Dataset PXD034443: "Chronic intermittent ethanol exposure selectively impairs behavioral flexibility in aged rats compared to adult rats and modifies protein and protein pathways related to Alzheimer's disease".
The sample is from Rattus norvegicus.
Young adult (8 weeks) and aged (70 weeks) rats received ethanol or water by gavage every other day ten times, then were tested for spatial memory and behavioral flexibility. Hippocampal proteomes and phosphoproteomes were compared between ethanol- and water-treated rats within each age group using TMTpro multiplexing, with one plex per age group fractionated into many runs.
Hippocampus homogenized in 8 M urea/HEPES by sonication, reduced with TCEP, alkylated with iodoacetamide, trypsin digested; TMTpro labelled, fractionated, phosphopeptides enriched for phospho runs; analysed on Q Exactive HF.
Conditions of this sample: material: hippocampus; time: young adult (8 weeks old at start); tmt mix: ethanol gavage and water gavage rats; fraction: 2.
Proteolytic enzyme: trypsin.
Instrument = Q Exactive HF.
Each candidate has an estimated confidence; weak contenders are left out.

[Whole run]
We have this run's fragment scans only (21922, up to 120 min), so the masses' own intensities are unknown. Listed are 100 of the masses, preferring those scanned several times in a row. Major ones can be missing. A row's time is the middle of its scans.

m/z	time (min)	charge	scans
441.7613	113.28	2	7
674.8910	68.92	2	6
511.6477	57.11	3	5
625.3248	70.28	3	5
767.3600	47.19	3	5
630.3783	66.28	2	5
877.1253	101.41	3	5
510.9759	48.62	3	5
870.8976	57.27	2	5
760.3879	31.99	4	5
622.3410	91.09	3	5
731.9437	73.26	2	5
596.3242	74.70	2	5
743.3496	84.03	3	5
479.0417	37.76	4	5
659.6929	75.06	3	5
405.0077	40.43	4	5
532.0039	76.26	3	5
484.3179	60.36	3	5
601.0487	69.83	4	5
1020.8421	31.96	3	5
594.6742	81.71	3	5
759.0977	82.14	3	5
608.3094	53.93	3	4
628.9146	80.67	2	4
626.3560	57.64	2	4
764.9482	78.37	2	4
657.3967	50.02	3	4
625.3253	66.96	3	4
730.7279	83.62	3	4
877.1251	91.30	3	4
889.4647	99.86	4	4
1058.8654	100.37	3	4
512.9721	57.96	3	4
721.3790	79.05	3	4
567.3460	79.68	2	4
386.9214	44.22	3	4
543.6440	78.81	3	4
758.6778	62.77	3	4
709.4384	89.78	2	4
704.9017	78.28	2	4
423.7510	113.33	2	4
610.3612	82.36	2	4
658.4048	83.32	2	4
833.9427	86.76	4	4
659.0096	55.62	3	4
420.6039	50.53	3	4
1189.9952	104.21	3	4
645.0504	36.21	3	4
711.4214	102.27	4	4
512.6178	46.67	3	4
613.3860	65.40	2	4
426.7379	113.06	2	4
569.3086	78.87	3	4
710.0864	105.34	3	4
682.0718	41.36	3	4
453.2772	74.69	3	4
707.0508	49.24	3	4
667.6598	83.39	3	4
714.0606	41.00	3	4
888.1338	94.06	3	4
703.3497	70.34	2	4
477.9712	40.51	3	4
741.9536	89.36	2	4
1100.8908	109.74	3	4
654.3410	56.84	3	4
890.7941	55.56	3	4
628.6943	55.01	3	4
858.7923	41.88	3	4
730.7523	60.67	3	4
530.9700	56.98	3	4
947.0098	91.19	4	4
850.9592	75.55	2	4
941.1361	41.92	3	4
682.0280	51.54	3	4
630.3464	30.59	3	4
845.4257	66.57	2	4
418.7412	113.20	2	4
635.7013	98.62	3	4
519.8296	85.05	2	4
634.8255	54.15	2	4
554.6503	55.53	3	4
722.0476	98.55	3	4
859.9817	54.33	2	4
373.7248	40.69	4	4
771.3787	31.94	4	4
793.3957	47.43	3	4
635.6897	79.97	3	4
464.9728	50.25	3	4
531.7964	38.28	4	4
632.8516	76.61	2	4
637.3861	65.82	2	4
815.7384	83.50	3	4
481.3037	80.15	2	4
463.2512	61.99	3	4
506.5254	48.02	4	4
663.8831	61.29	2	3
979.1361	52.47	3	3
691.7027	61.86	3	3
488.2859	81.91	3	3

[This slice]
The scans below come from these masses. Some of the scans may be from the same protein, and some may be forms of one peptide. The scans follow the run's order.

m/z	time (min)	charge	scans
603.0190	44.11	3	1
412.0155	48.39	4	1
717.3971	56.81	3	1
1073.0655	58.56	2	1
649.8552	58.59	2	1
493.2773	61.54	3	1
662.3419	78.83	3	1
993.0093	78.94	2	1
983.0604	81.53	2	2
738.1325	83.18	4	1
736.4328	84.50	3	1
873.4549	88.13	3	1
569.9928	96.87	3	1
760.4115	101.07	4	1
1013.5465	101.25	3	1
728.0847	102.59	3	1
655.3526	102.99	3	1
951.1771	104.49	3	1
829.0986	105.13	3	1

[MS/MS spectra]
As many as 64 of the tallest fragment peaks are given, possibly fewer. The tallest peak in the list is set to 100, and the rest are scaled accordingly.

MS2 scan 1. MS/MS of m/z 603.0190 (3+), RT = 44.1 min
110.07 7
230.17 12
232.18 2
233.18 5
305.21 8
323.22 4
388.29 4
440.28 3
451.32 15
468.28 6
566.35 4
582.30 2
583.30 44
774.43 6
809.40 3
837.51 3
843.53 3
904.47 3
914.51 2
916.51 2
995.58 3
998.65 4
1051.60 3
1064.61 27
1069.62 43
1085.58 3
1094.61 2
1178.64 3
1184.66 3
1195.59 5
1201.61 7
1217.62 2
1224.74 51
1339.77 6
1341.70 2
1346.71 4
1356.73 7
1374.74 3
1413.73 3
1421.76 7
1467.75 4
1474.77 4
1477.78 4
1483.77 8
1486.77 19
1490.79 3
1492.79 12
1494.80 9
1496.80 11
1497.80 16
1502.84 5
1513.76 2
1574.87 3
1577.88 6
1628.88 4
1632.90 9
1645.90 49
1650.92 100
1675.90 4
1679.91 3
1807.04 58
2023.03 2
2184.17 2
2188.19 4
Rank 1: (+304.21)-YDPEK(+304.21)DK(+304.21) - 99%
Source protein: Shisa family member 6 (Shisa6, A0A8I6AEE6)
Explained peaks: y1 (451.32), y2 (566.35), y3 (998.65), y5 (1224.74), y6 (1339.77), b1 (468.28), b2 (583.30), b4 (809.40), b6 (1356.73), a1 (440.28), p (1807.04), internal DPEK(+304.21) (774.43), cleaved tag (305.21)

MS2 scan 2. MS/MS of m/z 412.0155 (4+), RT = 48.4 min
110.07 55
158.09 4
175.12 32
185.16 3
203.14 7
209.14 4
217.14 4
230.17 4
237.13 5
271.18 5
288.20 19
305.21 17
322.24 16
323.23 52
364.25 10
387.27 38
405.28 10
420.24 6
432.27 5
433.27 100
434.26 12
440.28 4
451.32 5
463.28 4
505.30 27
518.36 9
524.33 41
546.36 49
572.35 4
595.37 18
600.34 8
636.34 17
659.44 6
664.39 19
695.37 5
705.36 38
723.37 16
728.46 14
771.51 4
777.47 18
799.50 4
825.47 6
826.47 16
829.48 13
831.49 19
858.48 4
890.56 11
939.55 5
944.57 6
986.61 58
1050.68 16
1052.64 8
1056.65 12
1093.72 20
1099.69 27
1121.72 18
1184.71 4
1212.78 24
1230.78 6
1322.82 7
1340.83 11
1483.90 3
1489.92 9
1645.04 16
Rank 1: (+304.21)-QLLHEK(+304.21)IR - 99%
Source protein: ATP-binding cassette sub-family E member 1 (Abce1, A6IYH8)
Explained peaks: y1 (175.12), y2 (288.20), y5 (986.61), y6 (1099.69), y7 (1212.78), b1 (433.27), b2 (546.36), b3 (659.44), y1-NH3 (158.09), y2-NH3 (271.18), a1 (405.28), a2 (518.36), p (1645.04), H immonium (110.07), cleaved tag (305.21)

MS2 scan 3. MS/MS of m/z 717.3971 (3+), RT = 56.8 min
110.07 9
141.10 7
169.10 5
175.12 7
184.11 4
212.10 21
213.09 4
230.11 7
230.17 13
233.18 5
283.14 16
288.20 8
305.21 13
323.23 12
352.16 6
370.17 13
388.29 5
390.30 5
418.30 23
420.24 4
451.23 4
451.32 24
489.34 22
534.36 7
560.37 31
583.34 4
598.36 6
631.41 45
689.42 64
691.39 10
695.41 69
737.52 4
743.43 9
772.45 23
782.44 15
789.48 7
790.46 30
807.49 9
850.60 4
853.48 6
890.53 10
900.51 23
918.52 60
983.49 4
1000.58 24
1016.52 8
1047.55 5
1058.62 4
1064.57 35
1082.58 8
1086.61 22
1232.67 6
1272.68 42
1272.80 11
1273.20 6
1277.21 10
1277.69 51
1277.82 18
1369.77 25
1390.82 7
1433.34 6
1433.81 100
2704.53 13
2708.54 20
Rank 1: (+304.21)-LAAETQPAPNASPM(+15.99)K(+304.21) - 99%
Source protein: Voltage-dependent N-type calcium channel subunit alpha-1B (Cacna1b, Q02294)
Explained peaks: y1 (451.32), y2 (598.36), y3 (695.41), y4 (782.44), y5 (853.48), y7 (1064.57), y9 (1232.67), b1 (418.30), b2 (489.34), b3 (560.37), b4 (689.42), b5 (790.46), b6 (918.52), b8 (1086.61), y2-CH4SO (534.36), y3-CH4SO (631.41), y5-CH4SO (789.48), y7-CH4SO (1000.58), y7-NH3 (1047.55), b5-H2O (772.45), b6-H2O (900.51), a1 (390.30), a6 (890.53), a8 (1058.62), internal PA-CO (141.10), internal PA (169.10), internal PN-CO (184.11), internal PN (212.10), internal TQ (230.11), internal APN (283.14), internal PNAS (370.17), internal PAPNA (451.23), cleaved tag (305.21)

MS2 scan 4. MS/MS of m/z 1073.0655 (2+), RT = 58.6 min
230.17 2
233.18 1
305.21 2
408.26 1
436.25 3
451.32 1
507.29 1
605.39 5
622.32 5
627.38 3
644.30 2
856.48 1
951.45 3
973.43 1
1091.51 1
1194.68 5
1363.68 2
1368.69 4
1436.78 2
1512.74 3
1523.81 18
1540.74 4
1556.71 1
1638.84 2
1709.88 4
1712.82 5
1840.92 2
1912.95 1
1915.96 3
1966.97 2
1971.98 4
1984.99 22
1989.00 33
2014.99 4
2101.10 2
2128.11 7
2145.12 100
Rank 1: not identified

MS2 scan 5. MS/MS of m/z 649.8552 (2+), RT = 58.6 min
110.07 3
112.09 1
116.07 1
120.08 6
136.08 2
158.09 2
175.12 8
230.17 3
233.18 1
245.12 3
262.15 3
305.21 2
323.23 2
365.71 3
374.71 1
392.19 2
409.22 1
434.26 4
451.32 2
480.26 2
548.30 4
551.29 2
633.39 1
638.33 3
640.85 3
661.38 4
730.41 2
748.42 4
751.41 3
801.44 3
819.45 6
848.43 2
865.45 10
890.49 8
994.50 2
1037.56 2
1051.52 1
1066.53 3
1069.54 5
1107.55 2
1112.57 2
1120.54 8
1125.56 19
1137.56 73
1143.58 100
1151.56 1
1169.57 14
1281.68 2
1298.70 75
Rank 1: (+304.21)-ENLSAAFSR - 99%
Source protein: G1 to S phase transition 1 (Gspt1, M0RC00)
Explained peaks: y1 (175.12), y2 (262.15), y3 (409.22), y4 (480.26), y5 (551.29), y6 (638.33), y7 (751.41), y8 (865.45), b1 (434.26), b2 (548.30), b3 (661.38), b4 (748.42), b5 (819.45), b6 (890.49), b7 (1037.56), y1-NH3 (158.09), y2-NH3 (245.12), y3-NH3 (392.19), y8-NH3 (848.43), b4-H2O (730.41), b5-H2O (801.44), a3 (633.39), p-H2O++ (640.85), p (1298.70), R-NH3 immonium (112.09), F immonium (120.08), cleaved tag (305.21)

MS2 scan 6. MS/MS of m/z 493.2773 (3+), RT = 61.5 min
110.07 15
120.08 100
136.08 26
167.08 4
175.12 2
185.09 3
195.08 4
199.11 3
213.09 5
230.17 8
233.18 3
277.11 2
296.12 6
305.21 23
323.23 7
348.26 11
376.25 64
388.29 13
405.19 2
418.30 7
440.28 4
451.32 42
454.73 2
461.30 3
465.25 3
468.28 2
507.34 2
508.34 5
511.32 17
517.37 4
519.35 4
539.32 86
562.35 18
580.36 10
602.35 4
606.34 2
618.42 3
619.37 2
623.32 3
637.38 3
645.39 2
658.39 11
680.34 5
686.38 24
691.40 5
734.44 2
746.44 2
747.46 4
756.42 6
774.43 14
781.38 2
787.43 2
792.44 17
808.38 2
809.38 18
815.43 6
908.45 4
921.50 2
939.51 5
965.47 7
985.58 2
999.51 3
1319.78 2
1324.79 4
Rank 1: (+304.21)-AYFET(-18.01)EK(+304.21) - 85%
Source protein: G1 to S phase transition 1 (Gspt1, M0RC00)
Explained peaks: y1 (451.32), y2 (580.36), y4 (792.44), y5 (939.51), b1 (376.25), b2 (539.32), b3 (686.38), b4 (815.43), y2-H2O (562.35), y3-H2O (645.39), y4-H2O (774.43), y5-H2O (921.50), a1 (348.26), a2 (511.32), a3 (658.39), a4 (787.43), internal ET(-18.01)-CO (185.09), internal ET(-18.01)-H2O (195.08), internal ET(-18.01) (213.09), F immonium (120.08), Y immonium (136.08), cleaved tag (305.21)

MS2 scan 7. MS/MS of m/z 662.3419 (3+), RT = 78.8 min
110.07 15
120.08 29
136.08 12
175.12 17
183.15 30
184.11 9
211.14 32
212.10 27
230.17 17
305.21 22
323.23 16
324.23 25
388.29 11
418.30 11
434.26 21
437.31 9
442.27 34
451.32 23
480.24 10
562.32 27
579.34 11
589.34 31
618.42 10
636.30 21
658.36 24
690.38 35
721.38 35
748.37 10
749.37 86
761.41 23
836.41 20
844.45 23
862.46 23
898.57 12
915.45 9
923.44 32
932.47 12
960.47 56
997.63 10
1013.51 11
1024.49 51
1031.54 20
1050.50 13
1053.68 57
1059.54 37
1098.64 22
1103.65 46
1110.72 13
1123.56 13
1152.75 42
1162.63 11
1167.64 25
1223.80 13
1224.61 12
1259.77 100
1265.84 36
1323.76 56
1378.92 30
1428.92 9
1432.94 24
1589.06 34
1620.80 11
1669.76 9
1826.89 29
Rank 1: (+304.21)-EQQATVTSSIMQAMR - 99%
Source protein: Enhancer of mRNA-decapping protein 4 (Edc4, Q3ZAV8)
Explained peaks: y1 (175.12), y5 (636.30), y6 (749.37), y7 (836.41), y8 (923.44), y9 (1024.49), y10 (1123.56), y11 (1224.61), b1 (434.26), b2 (562.32), b3 (690.38), b4 (761.41), b5 (862.46), b5-H2O (844.45), cleaved tag (305.21)

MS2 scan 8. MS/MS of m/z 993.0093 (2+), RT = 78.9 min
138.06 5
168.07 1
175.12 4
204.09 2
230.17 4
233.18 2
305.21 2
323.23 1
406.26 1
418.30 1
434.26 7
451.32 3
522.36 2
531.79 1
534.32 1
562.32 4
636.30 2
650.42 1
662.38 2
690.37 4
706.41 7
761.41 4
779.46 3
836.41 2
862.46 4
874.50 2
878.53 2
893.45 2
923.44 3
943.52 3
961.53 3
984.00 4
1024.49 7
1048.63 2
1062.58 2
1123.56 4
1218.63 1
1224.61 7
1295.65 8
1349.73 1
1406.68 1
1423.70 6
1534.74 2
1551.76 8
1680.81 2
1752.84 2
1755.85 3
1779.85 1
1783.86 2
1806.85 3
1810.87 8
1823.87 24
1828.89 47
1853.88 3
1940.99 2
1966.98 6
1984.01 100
The same neutral mass as scan 7, at another charge and at about the same time. The peaks in common include scan 7's b5, y1, y5, y7, y8, y9, y10 and y11.
Rank 1: (+304.21)-EQQATVTSSIMQAMR - 99%
Source protein: Enhancer of mRNA-decapping protein 4 (Edc4, Q3ZAV8)
Explained peaks: y1 (175.12), y5 (636.30), y7 (836.41), y8 (923.44), y9 (1024.49), y10 (1123.56), y11 (1224.61), y12 (1295.65), y13 (1423.70), y14 (1551.76), b1 (434.26), b2 (562.32), b3 (690.37), b4 (761.41), b5 (862.46), b6 (961.53), b7 (1062.58), b10 (1349.73), y13-NH3 (1406.68), y14-NH3 (1534.74), b6-H2O (943.52), b9-H2O (1218.63), a1 (406.26), a2 (534.32), a3 (662.38), p-H2O++ (984.00), cleaved tag (305.21)

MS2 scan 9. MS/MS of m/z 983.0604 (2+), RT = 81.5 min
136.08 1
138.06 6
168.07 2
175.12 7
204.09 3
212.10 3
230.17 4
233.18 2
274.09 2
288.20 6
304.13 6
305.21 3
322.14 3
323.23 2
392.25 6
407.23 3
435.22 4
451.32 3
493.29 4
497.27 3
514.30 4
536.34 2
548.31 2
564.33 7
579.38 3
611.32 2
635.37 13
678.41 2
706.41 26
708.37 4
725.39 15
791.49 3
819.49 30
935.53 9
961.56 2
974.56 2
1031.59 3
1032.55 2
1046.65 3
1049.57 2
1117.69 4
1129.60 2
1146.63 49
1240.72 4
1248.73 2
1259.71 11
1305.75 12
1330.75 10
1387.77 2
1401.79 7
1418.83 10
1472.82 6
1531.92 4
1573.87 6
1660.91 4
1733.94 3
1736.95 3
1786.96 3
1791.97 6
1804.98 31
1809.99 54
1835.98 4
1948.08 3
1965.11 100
Rank 1: (+304.21)-STAAALPNPIPNPEIR - 99%
Source protein: Aldehyde dehydrogenase X, mitochondrial (Aldh1b1, Q66HF8)
Explained peaks: y1 (175.12), y2 (288.20), y4 (514.30), y6 (725.39), y8 (935.53), y9 (1049.57), y10 (1146.63), y11 (1259.71), y12 (1330.75), y13 (1401.79), y14 (1472.82), y15 (1573.87), b1 (392.25), b2 (493.29), b3 (564.33), b4 (635.37), b5 (706.41), b6 (819.49), b10 (1240.72), y4-NH3 (497.27), y5-NH3 (611.32), y6-NH3 (708.37), y9-NH3 (1032.55), y10-NH3 (1129.60), a3 (536.34), a5 (678.41), a6 (791.49), p (1965.11), internal PN (212.10), cleaved tag (305.21)

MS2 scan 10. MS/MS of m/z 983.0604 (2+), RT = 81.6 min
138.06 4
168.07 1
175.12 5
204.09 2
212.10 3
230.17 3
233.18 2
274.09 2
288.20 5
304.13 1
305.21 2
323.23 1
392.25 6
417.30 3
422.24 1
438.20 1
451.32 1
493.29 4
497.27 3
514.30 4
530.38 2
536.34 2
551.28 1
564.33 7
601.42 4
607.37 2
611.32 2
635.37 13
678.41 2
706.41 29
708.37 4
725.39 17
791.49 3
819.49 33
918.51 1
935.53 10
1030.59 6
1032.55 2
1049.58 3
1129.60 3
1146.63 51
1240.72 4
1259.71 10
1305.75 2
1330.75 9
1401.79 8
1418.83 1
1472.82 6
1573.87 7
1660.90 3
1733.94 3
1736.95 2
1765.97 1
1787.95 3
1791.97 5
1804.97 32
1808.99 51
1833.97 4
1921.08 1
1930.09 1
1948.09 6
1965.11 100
Same precursor as scan 9 and at about the same time. Shared peaks include scan 9's y8, y9, y10, y11, y12, y13, y14 and y15.
Rank 1: (+304.21)-STAAALPNPIPNPEIR - 99%
Source protein: Aldehyde dehydrogenase X, mitochondrial (Aldh1b1, Q66HF8)
Explained peaks: y1 (175.12), y2 (288.20), y4 (514.30), y6 (725.39), y8 (935.53), y9 (1049.58), y10 (1146.63), y11 (1259.71), y12 (1330.75), y13 (1401.79), y14 (1472.82), y15 (1573.87), b1 (392.25), b2 (493.29), b3 (564.33), b4 (635.37), b5 (706.41), b6 (819.49), b8 (1030.59), b10 (1240.72), y4-NH3 (497.27), y5-NH3 (611.32), y6-NH3 (708.37), y8-NH3 (918.51), y9-NH3 (1032.55), y10-NH3 (1129.60), b14-NH3 (1660.90), a3 (536.34), a4 (607.37), a5 (678.41), a6 (791.49), p (1965.11), internal PN (212.10), internal LPNP (422.24), internal PNPE (438.20), internal PNPEI (551.28), cleaved tag (305.21)

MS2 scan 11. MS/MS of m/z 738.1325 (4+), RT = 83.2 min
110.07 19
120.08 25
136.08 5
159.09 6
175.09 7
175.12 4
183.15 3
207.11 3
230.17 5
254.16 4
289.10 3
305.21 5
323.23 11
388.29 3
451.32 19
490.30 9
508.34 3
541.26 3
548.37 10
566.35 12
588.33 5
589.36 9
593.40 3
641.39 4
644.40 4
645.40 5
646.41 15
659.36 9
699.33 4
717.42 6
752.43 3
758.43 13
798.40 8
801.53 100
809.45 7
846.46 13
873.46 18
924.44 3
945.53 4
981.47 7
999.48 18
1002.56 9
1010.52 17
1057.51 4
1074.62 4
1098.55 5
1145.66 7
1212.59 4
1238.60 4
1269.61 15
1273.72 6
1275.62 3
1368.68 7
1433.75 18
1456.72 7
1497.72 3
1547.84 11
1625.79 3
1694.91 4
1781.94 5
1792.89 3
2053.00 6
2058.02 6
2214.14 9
Rank 1: TPVDQTGVSGGVASFIC(+57.02)QATGDPRPK(+304.21) - 90%
Source protein: protein-tyrosine-phosphatase (Ptprd, A0ABK0LD14)
Explained peaks: y1 (451.32), y2 (548.37), y4 (801.53), y7 (1074.62), y8 (1145.66), y9 (1273.72), y10 (1433.75), b5 (541.26), b7 (699.33), b8 (798.40), b11 (999.48), b12 (1098.55), b10-H2O (924.44), b11-H2O (981.47), b14-H2O (1238.60), internal PR (254.16), internal C(+57.02)Q (289.10), F immonium (120.08), cleaved tag (305.21)

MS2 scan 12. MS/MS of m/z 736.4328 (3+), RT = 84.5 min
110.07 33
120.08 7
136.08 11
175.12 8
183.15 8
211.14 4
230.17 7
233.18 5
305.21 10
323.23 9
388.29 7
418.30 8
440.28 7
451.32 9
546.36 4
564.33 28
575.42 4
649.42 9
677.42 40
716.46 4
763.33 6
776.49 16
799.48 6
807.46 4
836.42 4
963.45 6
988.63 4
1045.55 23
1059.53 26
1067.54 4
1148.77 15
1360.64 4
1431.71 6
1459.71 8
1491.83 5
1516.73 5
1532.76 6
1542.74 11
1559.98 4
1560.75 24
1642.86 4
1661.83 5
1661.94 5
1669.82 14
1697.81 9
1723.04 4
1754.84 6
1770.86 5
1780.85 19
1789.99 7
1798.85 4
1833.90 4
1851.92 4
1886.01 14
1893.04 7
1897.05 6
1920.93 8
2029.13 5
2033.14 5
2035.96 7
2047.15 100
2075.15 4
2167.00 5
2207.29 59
Rank 1: (+304.21)-LQGLK(+304.21)PNSLYYFR - 99%
Source protein: protein-tyrosine-phosphatase (Ptprd, A0ABK0LD14)
Explained peaks: y1 (175.12), y8 (1059.53), y9 (1491.83), y11 (1661.94), y12 (1789.99), b1 (418.30), b2 (546.36), b4 (716.46), b5 (1148.77), b9 (1559.98), b10 (1723.04), p (2207.29), F immonium (120.08), Y immonium (136.08), cleaved tag (305.21)

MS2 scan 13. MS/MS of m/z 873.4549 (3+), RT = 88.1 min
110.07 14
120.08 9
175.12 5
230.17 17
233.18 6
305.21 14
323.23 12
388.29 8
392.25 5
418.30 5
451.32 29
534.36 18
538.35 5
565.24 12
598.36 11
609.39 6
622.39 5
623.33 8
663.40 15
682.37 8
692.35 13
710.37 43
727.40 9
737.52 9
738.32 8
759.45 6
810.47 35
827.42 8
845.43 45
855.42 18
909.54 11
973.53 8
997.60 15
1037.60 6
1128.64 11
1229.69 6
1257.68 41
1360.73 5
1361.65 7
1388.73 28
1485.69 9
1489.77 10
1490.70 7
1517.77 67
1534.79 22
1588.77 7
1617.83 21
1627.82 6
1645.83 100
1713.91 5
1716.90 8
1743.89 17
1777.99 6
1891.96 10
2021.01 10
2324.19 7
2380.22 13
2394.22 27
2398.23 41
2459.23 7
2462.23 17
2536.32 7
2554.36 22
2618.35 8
Rank 1: (+304.21)-K(+304.21)MEMEMEQVFEM(+15.99)K(+304.21) - 99%
Source protein: Septin-7 (Septin7, Q9WVC0)
Explained peaks: y1 (451.32), y2 (598.36), y3 (727.40), y5 (973.53), b1 (737.52), b3 (997.60), b4 (1128.64), b5 (1257.68), b6 (1388.73), b7 (1517.77), b8 (1645.83), b10 (1891.96), b11 (2021.01), y2-CH4SO (534.36), y3-CH4SO (663.40), y3-NH3 (710.37), y4-CH4SO (810.47), y5-CH4SO (909.54), y6-CH4SO (1037.60), b8-H2O (1627.82), a5 (1229.69), a6 (1360.73), a7 (1489.77), a8 (1617.83), p (2618.35), F immonium (120.08), cleaved tag (305.21)

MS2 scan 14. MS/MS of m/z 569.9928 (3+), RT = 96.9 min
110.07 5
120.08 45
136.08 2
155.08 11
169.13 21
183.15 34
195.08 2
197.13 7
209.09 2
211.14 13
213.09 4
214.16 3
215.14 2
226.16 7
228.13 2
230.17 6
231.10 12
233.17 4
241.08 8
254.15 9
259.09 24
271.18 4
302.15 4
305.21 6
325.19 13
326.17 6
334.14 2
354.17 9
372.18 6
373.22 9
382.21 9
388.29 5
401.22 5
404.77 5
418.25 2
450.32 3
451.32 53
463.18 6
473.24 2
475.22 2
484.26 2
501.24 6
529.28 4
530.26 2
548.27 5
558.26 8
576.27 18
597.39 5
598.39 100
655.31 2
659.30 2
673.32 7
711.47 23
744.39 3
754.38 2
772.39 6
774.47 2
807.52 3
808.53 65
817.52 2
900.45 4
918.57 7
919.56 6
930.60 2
Rank 1: EEIFGPVQPLFK(+304.21) - 99%
Source protein: Aldehyde dehydrogenase X, mitochondrial (Aldh1b1, Q66HF8)
Explained peaks: y1 (451.32), y2 (598.39), y3 (711.47), y4 (808.53), y4++ (404.77), b2 (259.09), b3 (372.18), b5 (576.27), b6 (673.32), b7 (772.39), b8 (900.45), y5-NH3 (919.56), b2-H2O (241.08), b3-H2O (354.17), b4-H2O (501.24), b5-H2O (558.26), b6-H2O (655.31), b7-H2O (754.38), a2 (231.10), a5 (548.27), a7 (744.39), internal GP (155.08), internal PV-CO (169.13), internal PL-CO (183.15), internal PV (197.13), internal PL (211.14), internal VQ (228.13), internal GPV (254.15), internal FGP (302.15), internal PVQ (325.19), internal GPVQ (382.21), internal FGPV (401.22), F immonium (120.08), cleaved tag (305.21)

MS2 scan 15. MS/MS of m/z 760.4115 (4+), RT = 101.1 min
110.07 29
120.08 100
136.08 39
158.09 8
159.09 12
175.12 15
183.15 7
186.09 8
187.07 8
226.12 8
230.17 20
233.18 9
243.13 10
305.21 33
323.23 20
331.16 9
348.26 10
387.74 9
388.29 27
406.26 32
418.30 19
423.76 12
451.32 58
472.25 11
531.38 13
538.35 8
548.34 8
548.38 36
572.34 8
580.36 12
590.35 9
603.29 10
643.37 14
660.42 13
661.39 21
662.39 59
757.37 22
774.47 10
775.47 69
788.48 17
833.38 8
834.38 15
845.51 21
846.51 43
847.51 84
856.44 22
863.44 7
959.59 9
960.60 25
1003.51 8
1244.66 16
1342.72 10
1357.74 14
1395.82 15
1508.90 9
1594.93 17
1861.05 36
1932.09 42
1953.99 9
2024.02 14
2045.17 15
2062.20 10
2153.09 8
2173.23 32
Rank 1: (+304.21)-LLEQVQAC(+57.02)FFRPPSVVVSC(+57.02)AGITR - 90%
Source protein: (3R)-3-hydroxyacyl-CoA dehydrogenase (Hsd17b8, Q6MGB5)
Explained peaks: y1 (175.12), y8 (863.44), y13 (1342.72), y18 (2024.02), b1 (418.30), b2 (531.38), b3 (660.42), b4 (788.48), y1-NH3 (158.09), y18-H2O++ (1003.51), F immonium (120.08), cleaved tag (305.21)

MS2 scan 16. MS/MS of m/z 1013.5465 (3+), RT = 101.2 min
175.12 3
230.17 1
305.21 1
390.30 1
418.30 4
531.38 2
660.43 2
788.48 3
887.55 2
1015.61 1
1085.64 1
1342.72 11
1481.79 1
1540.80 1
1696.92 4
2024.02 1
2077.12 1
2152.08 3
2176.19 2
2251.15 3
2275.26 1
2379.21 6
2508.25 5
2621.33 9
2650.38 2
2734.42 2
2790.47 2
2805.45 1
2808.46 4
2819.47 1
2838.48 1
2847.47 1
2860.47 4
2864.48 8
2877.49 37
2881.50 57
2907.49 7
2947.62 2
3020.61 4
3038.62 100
The same neutral mass as scan 15, at another charge and at about the same time. Shared peaks include scan 15's b1, b2, b3, b4, y1, y13 and y18.
Rank 1: (+304.21)-LLEQVQAC(+57.02)FFRPPSVVVSC(+57.02)AGITR - 99%
Source protein: (3R)-3-hydroxyacyl-CoA dehydrogenase (Hsd17b8, Q6MGB5)
Explained peaks: y1 (175.12), y13 (1342.72), y18 (2024.02), y19 (2152.08), y20 (2251.15), y21 (2379.21), y22 (2508.25), y23 (2621.33), b1 (418.30), b2 (531.38), b3 (660.43), b4 (788.48), b5 (887.55), b6 (1015.61), b11 (1696.92), b15 (2077.12), b16 (2176.19), b17 (2275.26), b21 (2650.38), y14-NH3 (1481.79), b23-NH3 (2847.47), a1 (390.30), p (3038.62), cleaved tag (305.21)

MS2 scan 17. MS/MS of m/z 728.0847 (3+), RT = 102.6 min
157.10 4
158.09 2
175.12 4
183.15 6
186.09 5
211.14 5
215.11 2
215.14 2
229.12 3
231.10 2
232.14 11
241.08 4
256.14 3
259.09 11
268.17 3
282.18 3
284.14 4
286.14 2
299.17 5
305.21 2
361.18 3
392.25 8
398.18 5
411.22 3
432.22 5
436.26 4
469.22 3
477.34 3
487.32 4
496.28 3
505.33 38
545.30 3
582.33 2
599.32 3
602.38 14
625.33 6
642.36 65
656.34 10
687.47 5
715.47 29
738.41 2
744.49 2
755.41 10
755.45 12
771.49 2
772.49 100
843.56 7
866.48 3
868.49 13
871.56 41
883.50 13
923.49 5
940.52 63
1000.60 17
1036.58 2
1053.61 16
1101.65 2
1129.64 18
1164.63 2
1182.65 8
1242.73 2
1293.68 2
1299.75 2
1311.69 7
Rank 1: (+304.21)-SLPLGVEELGQLPLAEGR - 99%
Source protein: Regulator of G-protein signaling 14 (Rgs14, O08773)
Explained peaks: y1 (175.12), y2 (232.14), y3 (361.18), y4 (432.22), y5 (545.30), y6 (642.36), y7 (755.45), y8 (883.50), y9 (940.52), y10 (1053.61), y11 (1182.65), y12 (1311.69), b1 (392.25), b2 (505.33), b3 (602.38), b4 (715.47), b5 (772.49), b6 (871.56), b7 (1000.60), b8 (1129.64), b9 (1242.73), b10 (1299.75), y1-NH3 (158.09), y2-NH3 (215.11), y6-NH3 (625.33), y7-NH3 (738.41), y8-NH3 (866.48), y9-NH3 (923.49), y10-NH3 (1036.58), y11-H2O (1164.63), y12-H2O (1293.68), b2-H2O (487.32), a2 (477.34), a4 (687.47), a5 (744.49), a6 (843.56), a8 (1101.65), internal GV (157.10), internal LP-CO (183.15), internal GQ (186.09), internal LP (211.14), internal VE (229.12), internal EE-CO (231.10), internal EE-H2O (241.08), internal EE (259.09), internal PLG (268.17), internal PLA (282.18), internal GVE (286.14), internal LGQ (299.17), internal PLAE (411.22), internal PLGVE (496.28), cleaved tag (305.21)

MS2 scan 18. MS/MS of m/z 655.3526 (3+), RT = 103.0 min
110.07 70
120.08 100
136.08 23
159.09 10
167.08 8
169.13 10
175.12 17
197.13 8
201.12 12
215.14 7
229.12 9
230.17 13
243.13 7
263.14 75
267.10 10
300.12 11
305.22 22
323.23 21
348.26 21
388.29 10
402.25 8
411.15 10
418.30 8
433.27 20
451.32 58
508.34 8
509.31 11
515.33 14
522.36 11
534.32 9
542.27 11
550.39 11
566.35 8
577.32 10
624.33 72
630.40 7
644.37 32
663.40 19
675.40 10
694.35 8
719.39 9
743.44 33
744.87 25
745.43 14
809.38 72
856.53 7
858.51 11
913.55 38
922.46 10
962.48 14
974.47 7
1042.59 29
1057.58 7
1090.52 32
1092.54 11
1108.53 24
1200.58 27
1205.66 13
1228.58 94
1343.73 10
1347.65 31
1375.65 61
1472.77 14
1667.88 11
Rank 1: (+304.21)-QTC(+57.02)DIEGLVELLNR - 99%
Source protein: Regulator of G-protein signaling 14 (Rgs14, O08773)
Explained peaks: y1 (175.12), y3 (402.25), y4 (515.33), y5 (644.37), y6 (743.44), y7 (856.53), y8 (913.55), y9 (1042.59), b1 (433.27), b2 (534.32), b3 (694.35), b4 (809.38), b5 (922.46), b7 (1108.53), b7-H2O (1090.52), cleaved tag (305.22)

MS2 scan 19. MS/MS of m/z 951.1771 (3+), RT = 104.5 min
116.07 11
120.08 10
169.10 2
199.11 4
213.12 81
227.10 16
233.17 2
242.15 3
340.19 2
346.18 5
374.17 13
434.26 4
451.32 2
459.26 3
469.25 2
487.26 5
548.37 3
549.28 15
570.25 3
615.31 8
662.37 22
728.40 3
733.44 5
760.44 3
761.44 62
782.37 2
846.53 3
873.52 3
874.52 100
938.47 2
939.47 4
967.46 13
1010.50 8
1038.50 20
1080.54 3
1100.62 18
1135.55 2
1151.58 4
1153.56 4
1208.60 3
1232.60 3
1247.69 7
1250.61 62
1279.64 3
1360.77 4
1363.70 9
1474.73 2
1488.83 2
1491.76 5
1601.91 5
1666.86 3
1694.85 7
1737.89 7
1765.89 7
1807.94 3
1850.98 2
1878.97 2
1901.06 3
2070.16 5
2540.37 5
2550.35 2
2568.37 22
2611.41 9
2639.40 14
Rank 1: (+304.21)-EDLVLPEFLQLPSQRPGSQEAPP - 99%
Source protein: Regulator of G-protein signaling 14 (Rgs14, O08773)
Explained peaks: y1 (116.07), y2 (213.12), y8 (782.37), y9 (938.47), y11 (1153.56), y12 (1250.61), y13 (1363.70), y14 (1491.76), b1 (434.26), b2 (549.28), b3 (662.37), b4 (761.44), b5 (874.52), b7 (1100.62), b8 (1247.69), b9 (1360.77), b10 (1488.83), b11 (1601.91), b15 (2070.16), b20 (2568.37), b21 (2639.40), y11-H2O (1135.55), y12-H2O (1232.60), y14-NH3 (1474.73), b20-H2O (2550.35), a4 (733.44), a5 (846.53), a20 (2540.37), a21 (2611.41), internal AP (169.10), internal PE-CO (199.11), internal PE (227.10), internal LQ (242.15), internal LPE (340.19), internal PEF (374.17), internal PSQR (469.25), internal LPEF (487.26), internal PGSQEA (570.25), internal PEFLQ (615.31), internal PEFLQL (728.40), F immonium (120.08)

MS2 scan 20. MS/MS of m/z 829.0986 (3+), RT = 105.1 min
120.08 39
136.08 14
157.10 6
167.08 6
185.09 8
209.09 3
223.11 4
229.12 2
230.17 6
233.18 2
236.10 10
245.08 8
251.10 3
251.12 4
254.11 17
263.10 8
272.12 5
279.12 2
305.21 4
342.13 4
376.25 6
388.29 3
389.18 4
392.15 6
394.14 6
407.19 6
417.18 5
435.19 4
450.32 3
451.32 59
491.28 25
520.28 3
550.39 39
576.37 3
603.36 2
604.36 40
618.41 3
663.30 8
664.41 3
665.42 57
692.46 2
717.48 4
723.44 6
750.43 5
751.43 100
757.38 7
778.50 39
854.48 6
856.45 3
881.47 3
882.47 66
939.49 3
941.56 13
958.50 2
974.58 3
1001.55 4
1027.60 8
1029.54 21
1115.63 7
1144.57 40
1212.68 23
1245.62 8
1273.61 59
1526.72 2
Rank 1: (+304.21)-ADIFMFDEPSSYLDVK(+304.21) - 99%
Source protein: ATP-binding cassette sub-family E member 1 (Abce1, A6IYH8)
Explained peaks: y1 (451.32), y2 (550.39), y3 (665.42), y4 (778.50), y5 (941.56), y7 (1115.63), y8 (1212.68), b1 (376.25), b2 (491.28), b3 (604.36), b4 (751.43), b5 (882.47), b6 (1029.54), b7 (1144.57), b8 (1273.61), b11-H2O (1526.72), a3 (576.37), a4 (723.44), a5 (854.48), a6 (1001.55), a8 (1245.62), internal PS-CO (157.10), internal PS-H2O (167.08), internal PS (185.09), internal SY-CO (223.11), internal DI (229.12), internal DE (245.08), internal SY (251.10), internal FM-CO (251.12), internal PSS-H2O (254.11), internal FD (263.10), internal PSS (272.12), internal FM (279.12), internal DEP (342.13), internal FDE (392.15), internal MFD (394.14), internal PSSY (435.19), internal PSSYLD (663.30), F immonium (120.08), Y immonium (136.08), cleaved tag (305.21)
Another precursor seems to contribute: (+304.21)-ITVVQEVDTVEIC(+57.02)GALK(+304.21) [z=3] - b3 (618.41), y4 (692.46), b4 (717.48), b6 (974.58)

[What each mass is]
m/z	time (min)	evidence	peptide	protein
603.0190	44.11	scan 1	(+304.21)-YDPEK(+304.21)DK(+304.21)	Shisa6
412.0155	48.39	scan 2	(+304.21)-QLLHEK(+304.21)IR	Abce1
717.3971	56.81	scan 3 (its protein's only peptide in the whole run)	(+304.21)-LAAETQPAPNASPM(+15.99)K(+304.21)	Cacna1b (rests on one peptide)
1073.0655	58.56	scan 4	unknown	-
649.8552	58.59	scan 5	(+304.21)-ENLSAAFSR	Gspt1
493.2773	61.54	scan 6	(+304.21)-AYFET(-18.01)EK(+304.21)	Gspt1
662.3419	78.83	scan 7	(+304.21)-EQQATVTSSIMQAMR	Edc4
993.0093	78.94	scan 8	(+304.21)-EQQATVTSSIMQAMR	Edc4
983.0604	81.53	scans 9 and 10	(+304.21)-STAAALPNPIPNPEIR	Aldh1b1
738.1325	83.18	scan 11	TPVDQTGVSGGVASFIC(+57.02)QATGDPRPK(+304.21)	Ptprd
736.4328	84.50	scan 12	(+304.21)-LQGLK(+304.21)PNSLYYFR	Ptprd
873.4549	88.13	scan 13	(+304.21)-K(+304.21)MEMEMEQVFEM(+15.99)K(+304.21)	Septin7
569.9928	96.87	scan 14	EEIFGPVQPLFK(+304.21)	Aldh1b1
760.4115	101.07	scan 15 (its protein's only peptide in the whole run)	(+304.21)-LLEQVQAC(+57.02)FFRPPSVVVSC(+57.02)AGITR	Hsd17b8 (rests on one peptide)
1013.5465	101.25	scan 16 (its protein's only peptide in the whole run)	(+304.21)-LLEQVQAC(+57.02)FFRPPSVVVSC(+57.02)AGITR	Hsd17b8 (rests on one peptide)
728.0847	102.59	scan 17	(+304.21)-SLPLGVEELGQLPLAEGR	Rgs14
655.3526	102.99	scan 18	(+304.21)-QTC(+57.02)DIEGLVELLNR	Rgs14
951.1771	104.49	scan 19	(+304.21)-EDLVLPEFLQLPSQRPGSQEAPP	Rgs14
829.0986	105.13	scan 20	(+304.21)-ADIFMFDEPSSYLDVK(+304.21)	Abce1

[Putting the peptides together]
- Scans 2 and 20: 2 peptides of ATP-binding cassette sub-family E member 1 (Abce1, A6IYH8). These scans cover residues 235-250 and 426-433 of its 599 residues.
- Scans 5 and 6: 2 peptides of G1 to S phase transition 1 (Gspt1, M0RC00). These scans cover residues 57-65 and 282-288 of its 636 residues.
- Scans 9, 10 and 14: 2 peptides of Aldehyde dehydrogenase X, mitochondrial (Aldh1b1, Q66HF8). These scans cover residues 22-37 and 417-428 of its 519 residues.
- Scans 11 and 12: 2 peptides of protein-tyrosine-phosphatase (Ptprd, A0ABK0LD14). These scans cover residues 36-61 and 575-587 of its 1929 residues.
- Scans 17, 18 and 19: 3 peptides of Regulator of G-protein signaling 14 (Rgs14, O08773). These scans cover residues 218-235, 493-506 and 522-544 of its 544 residues.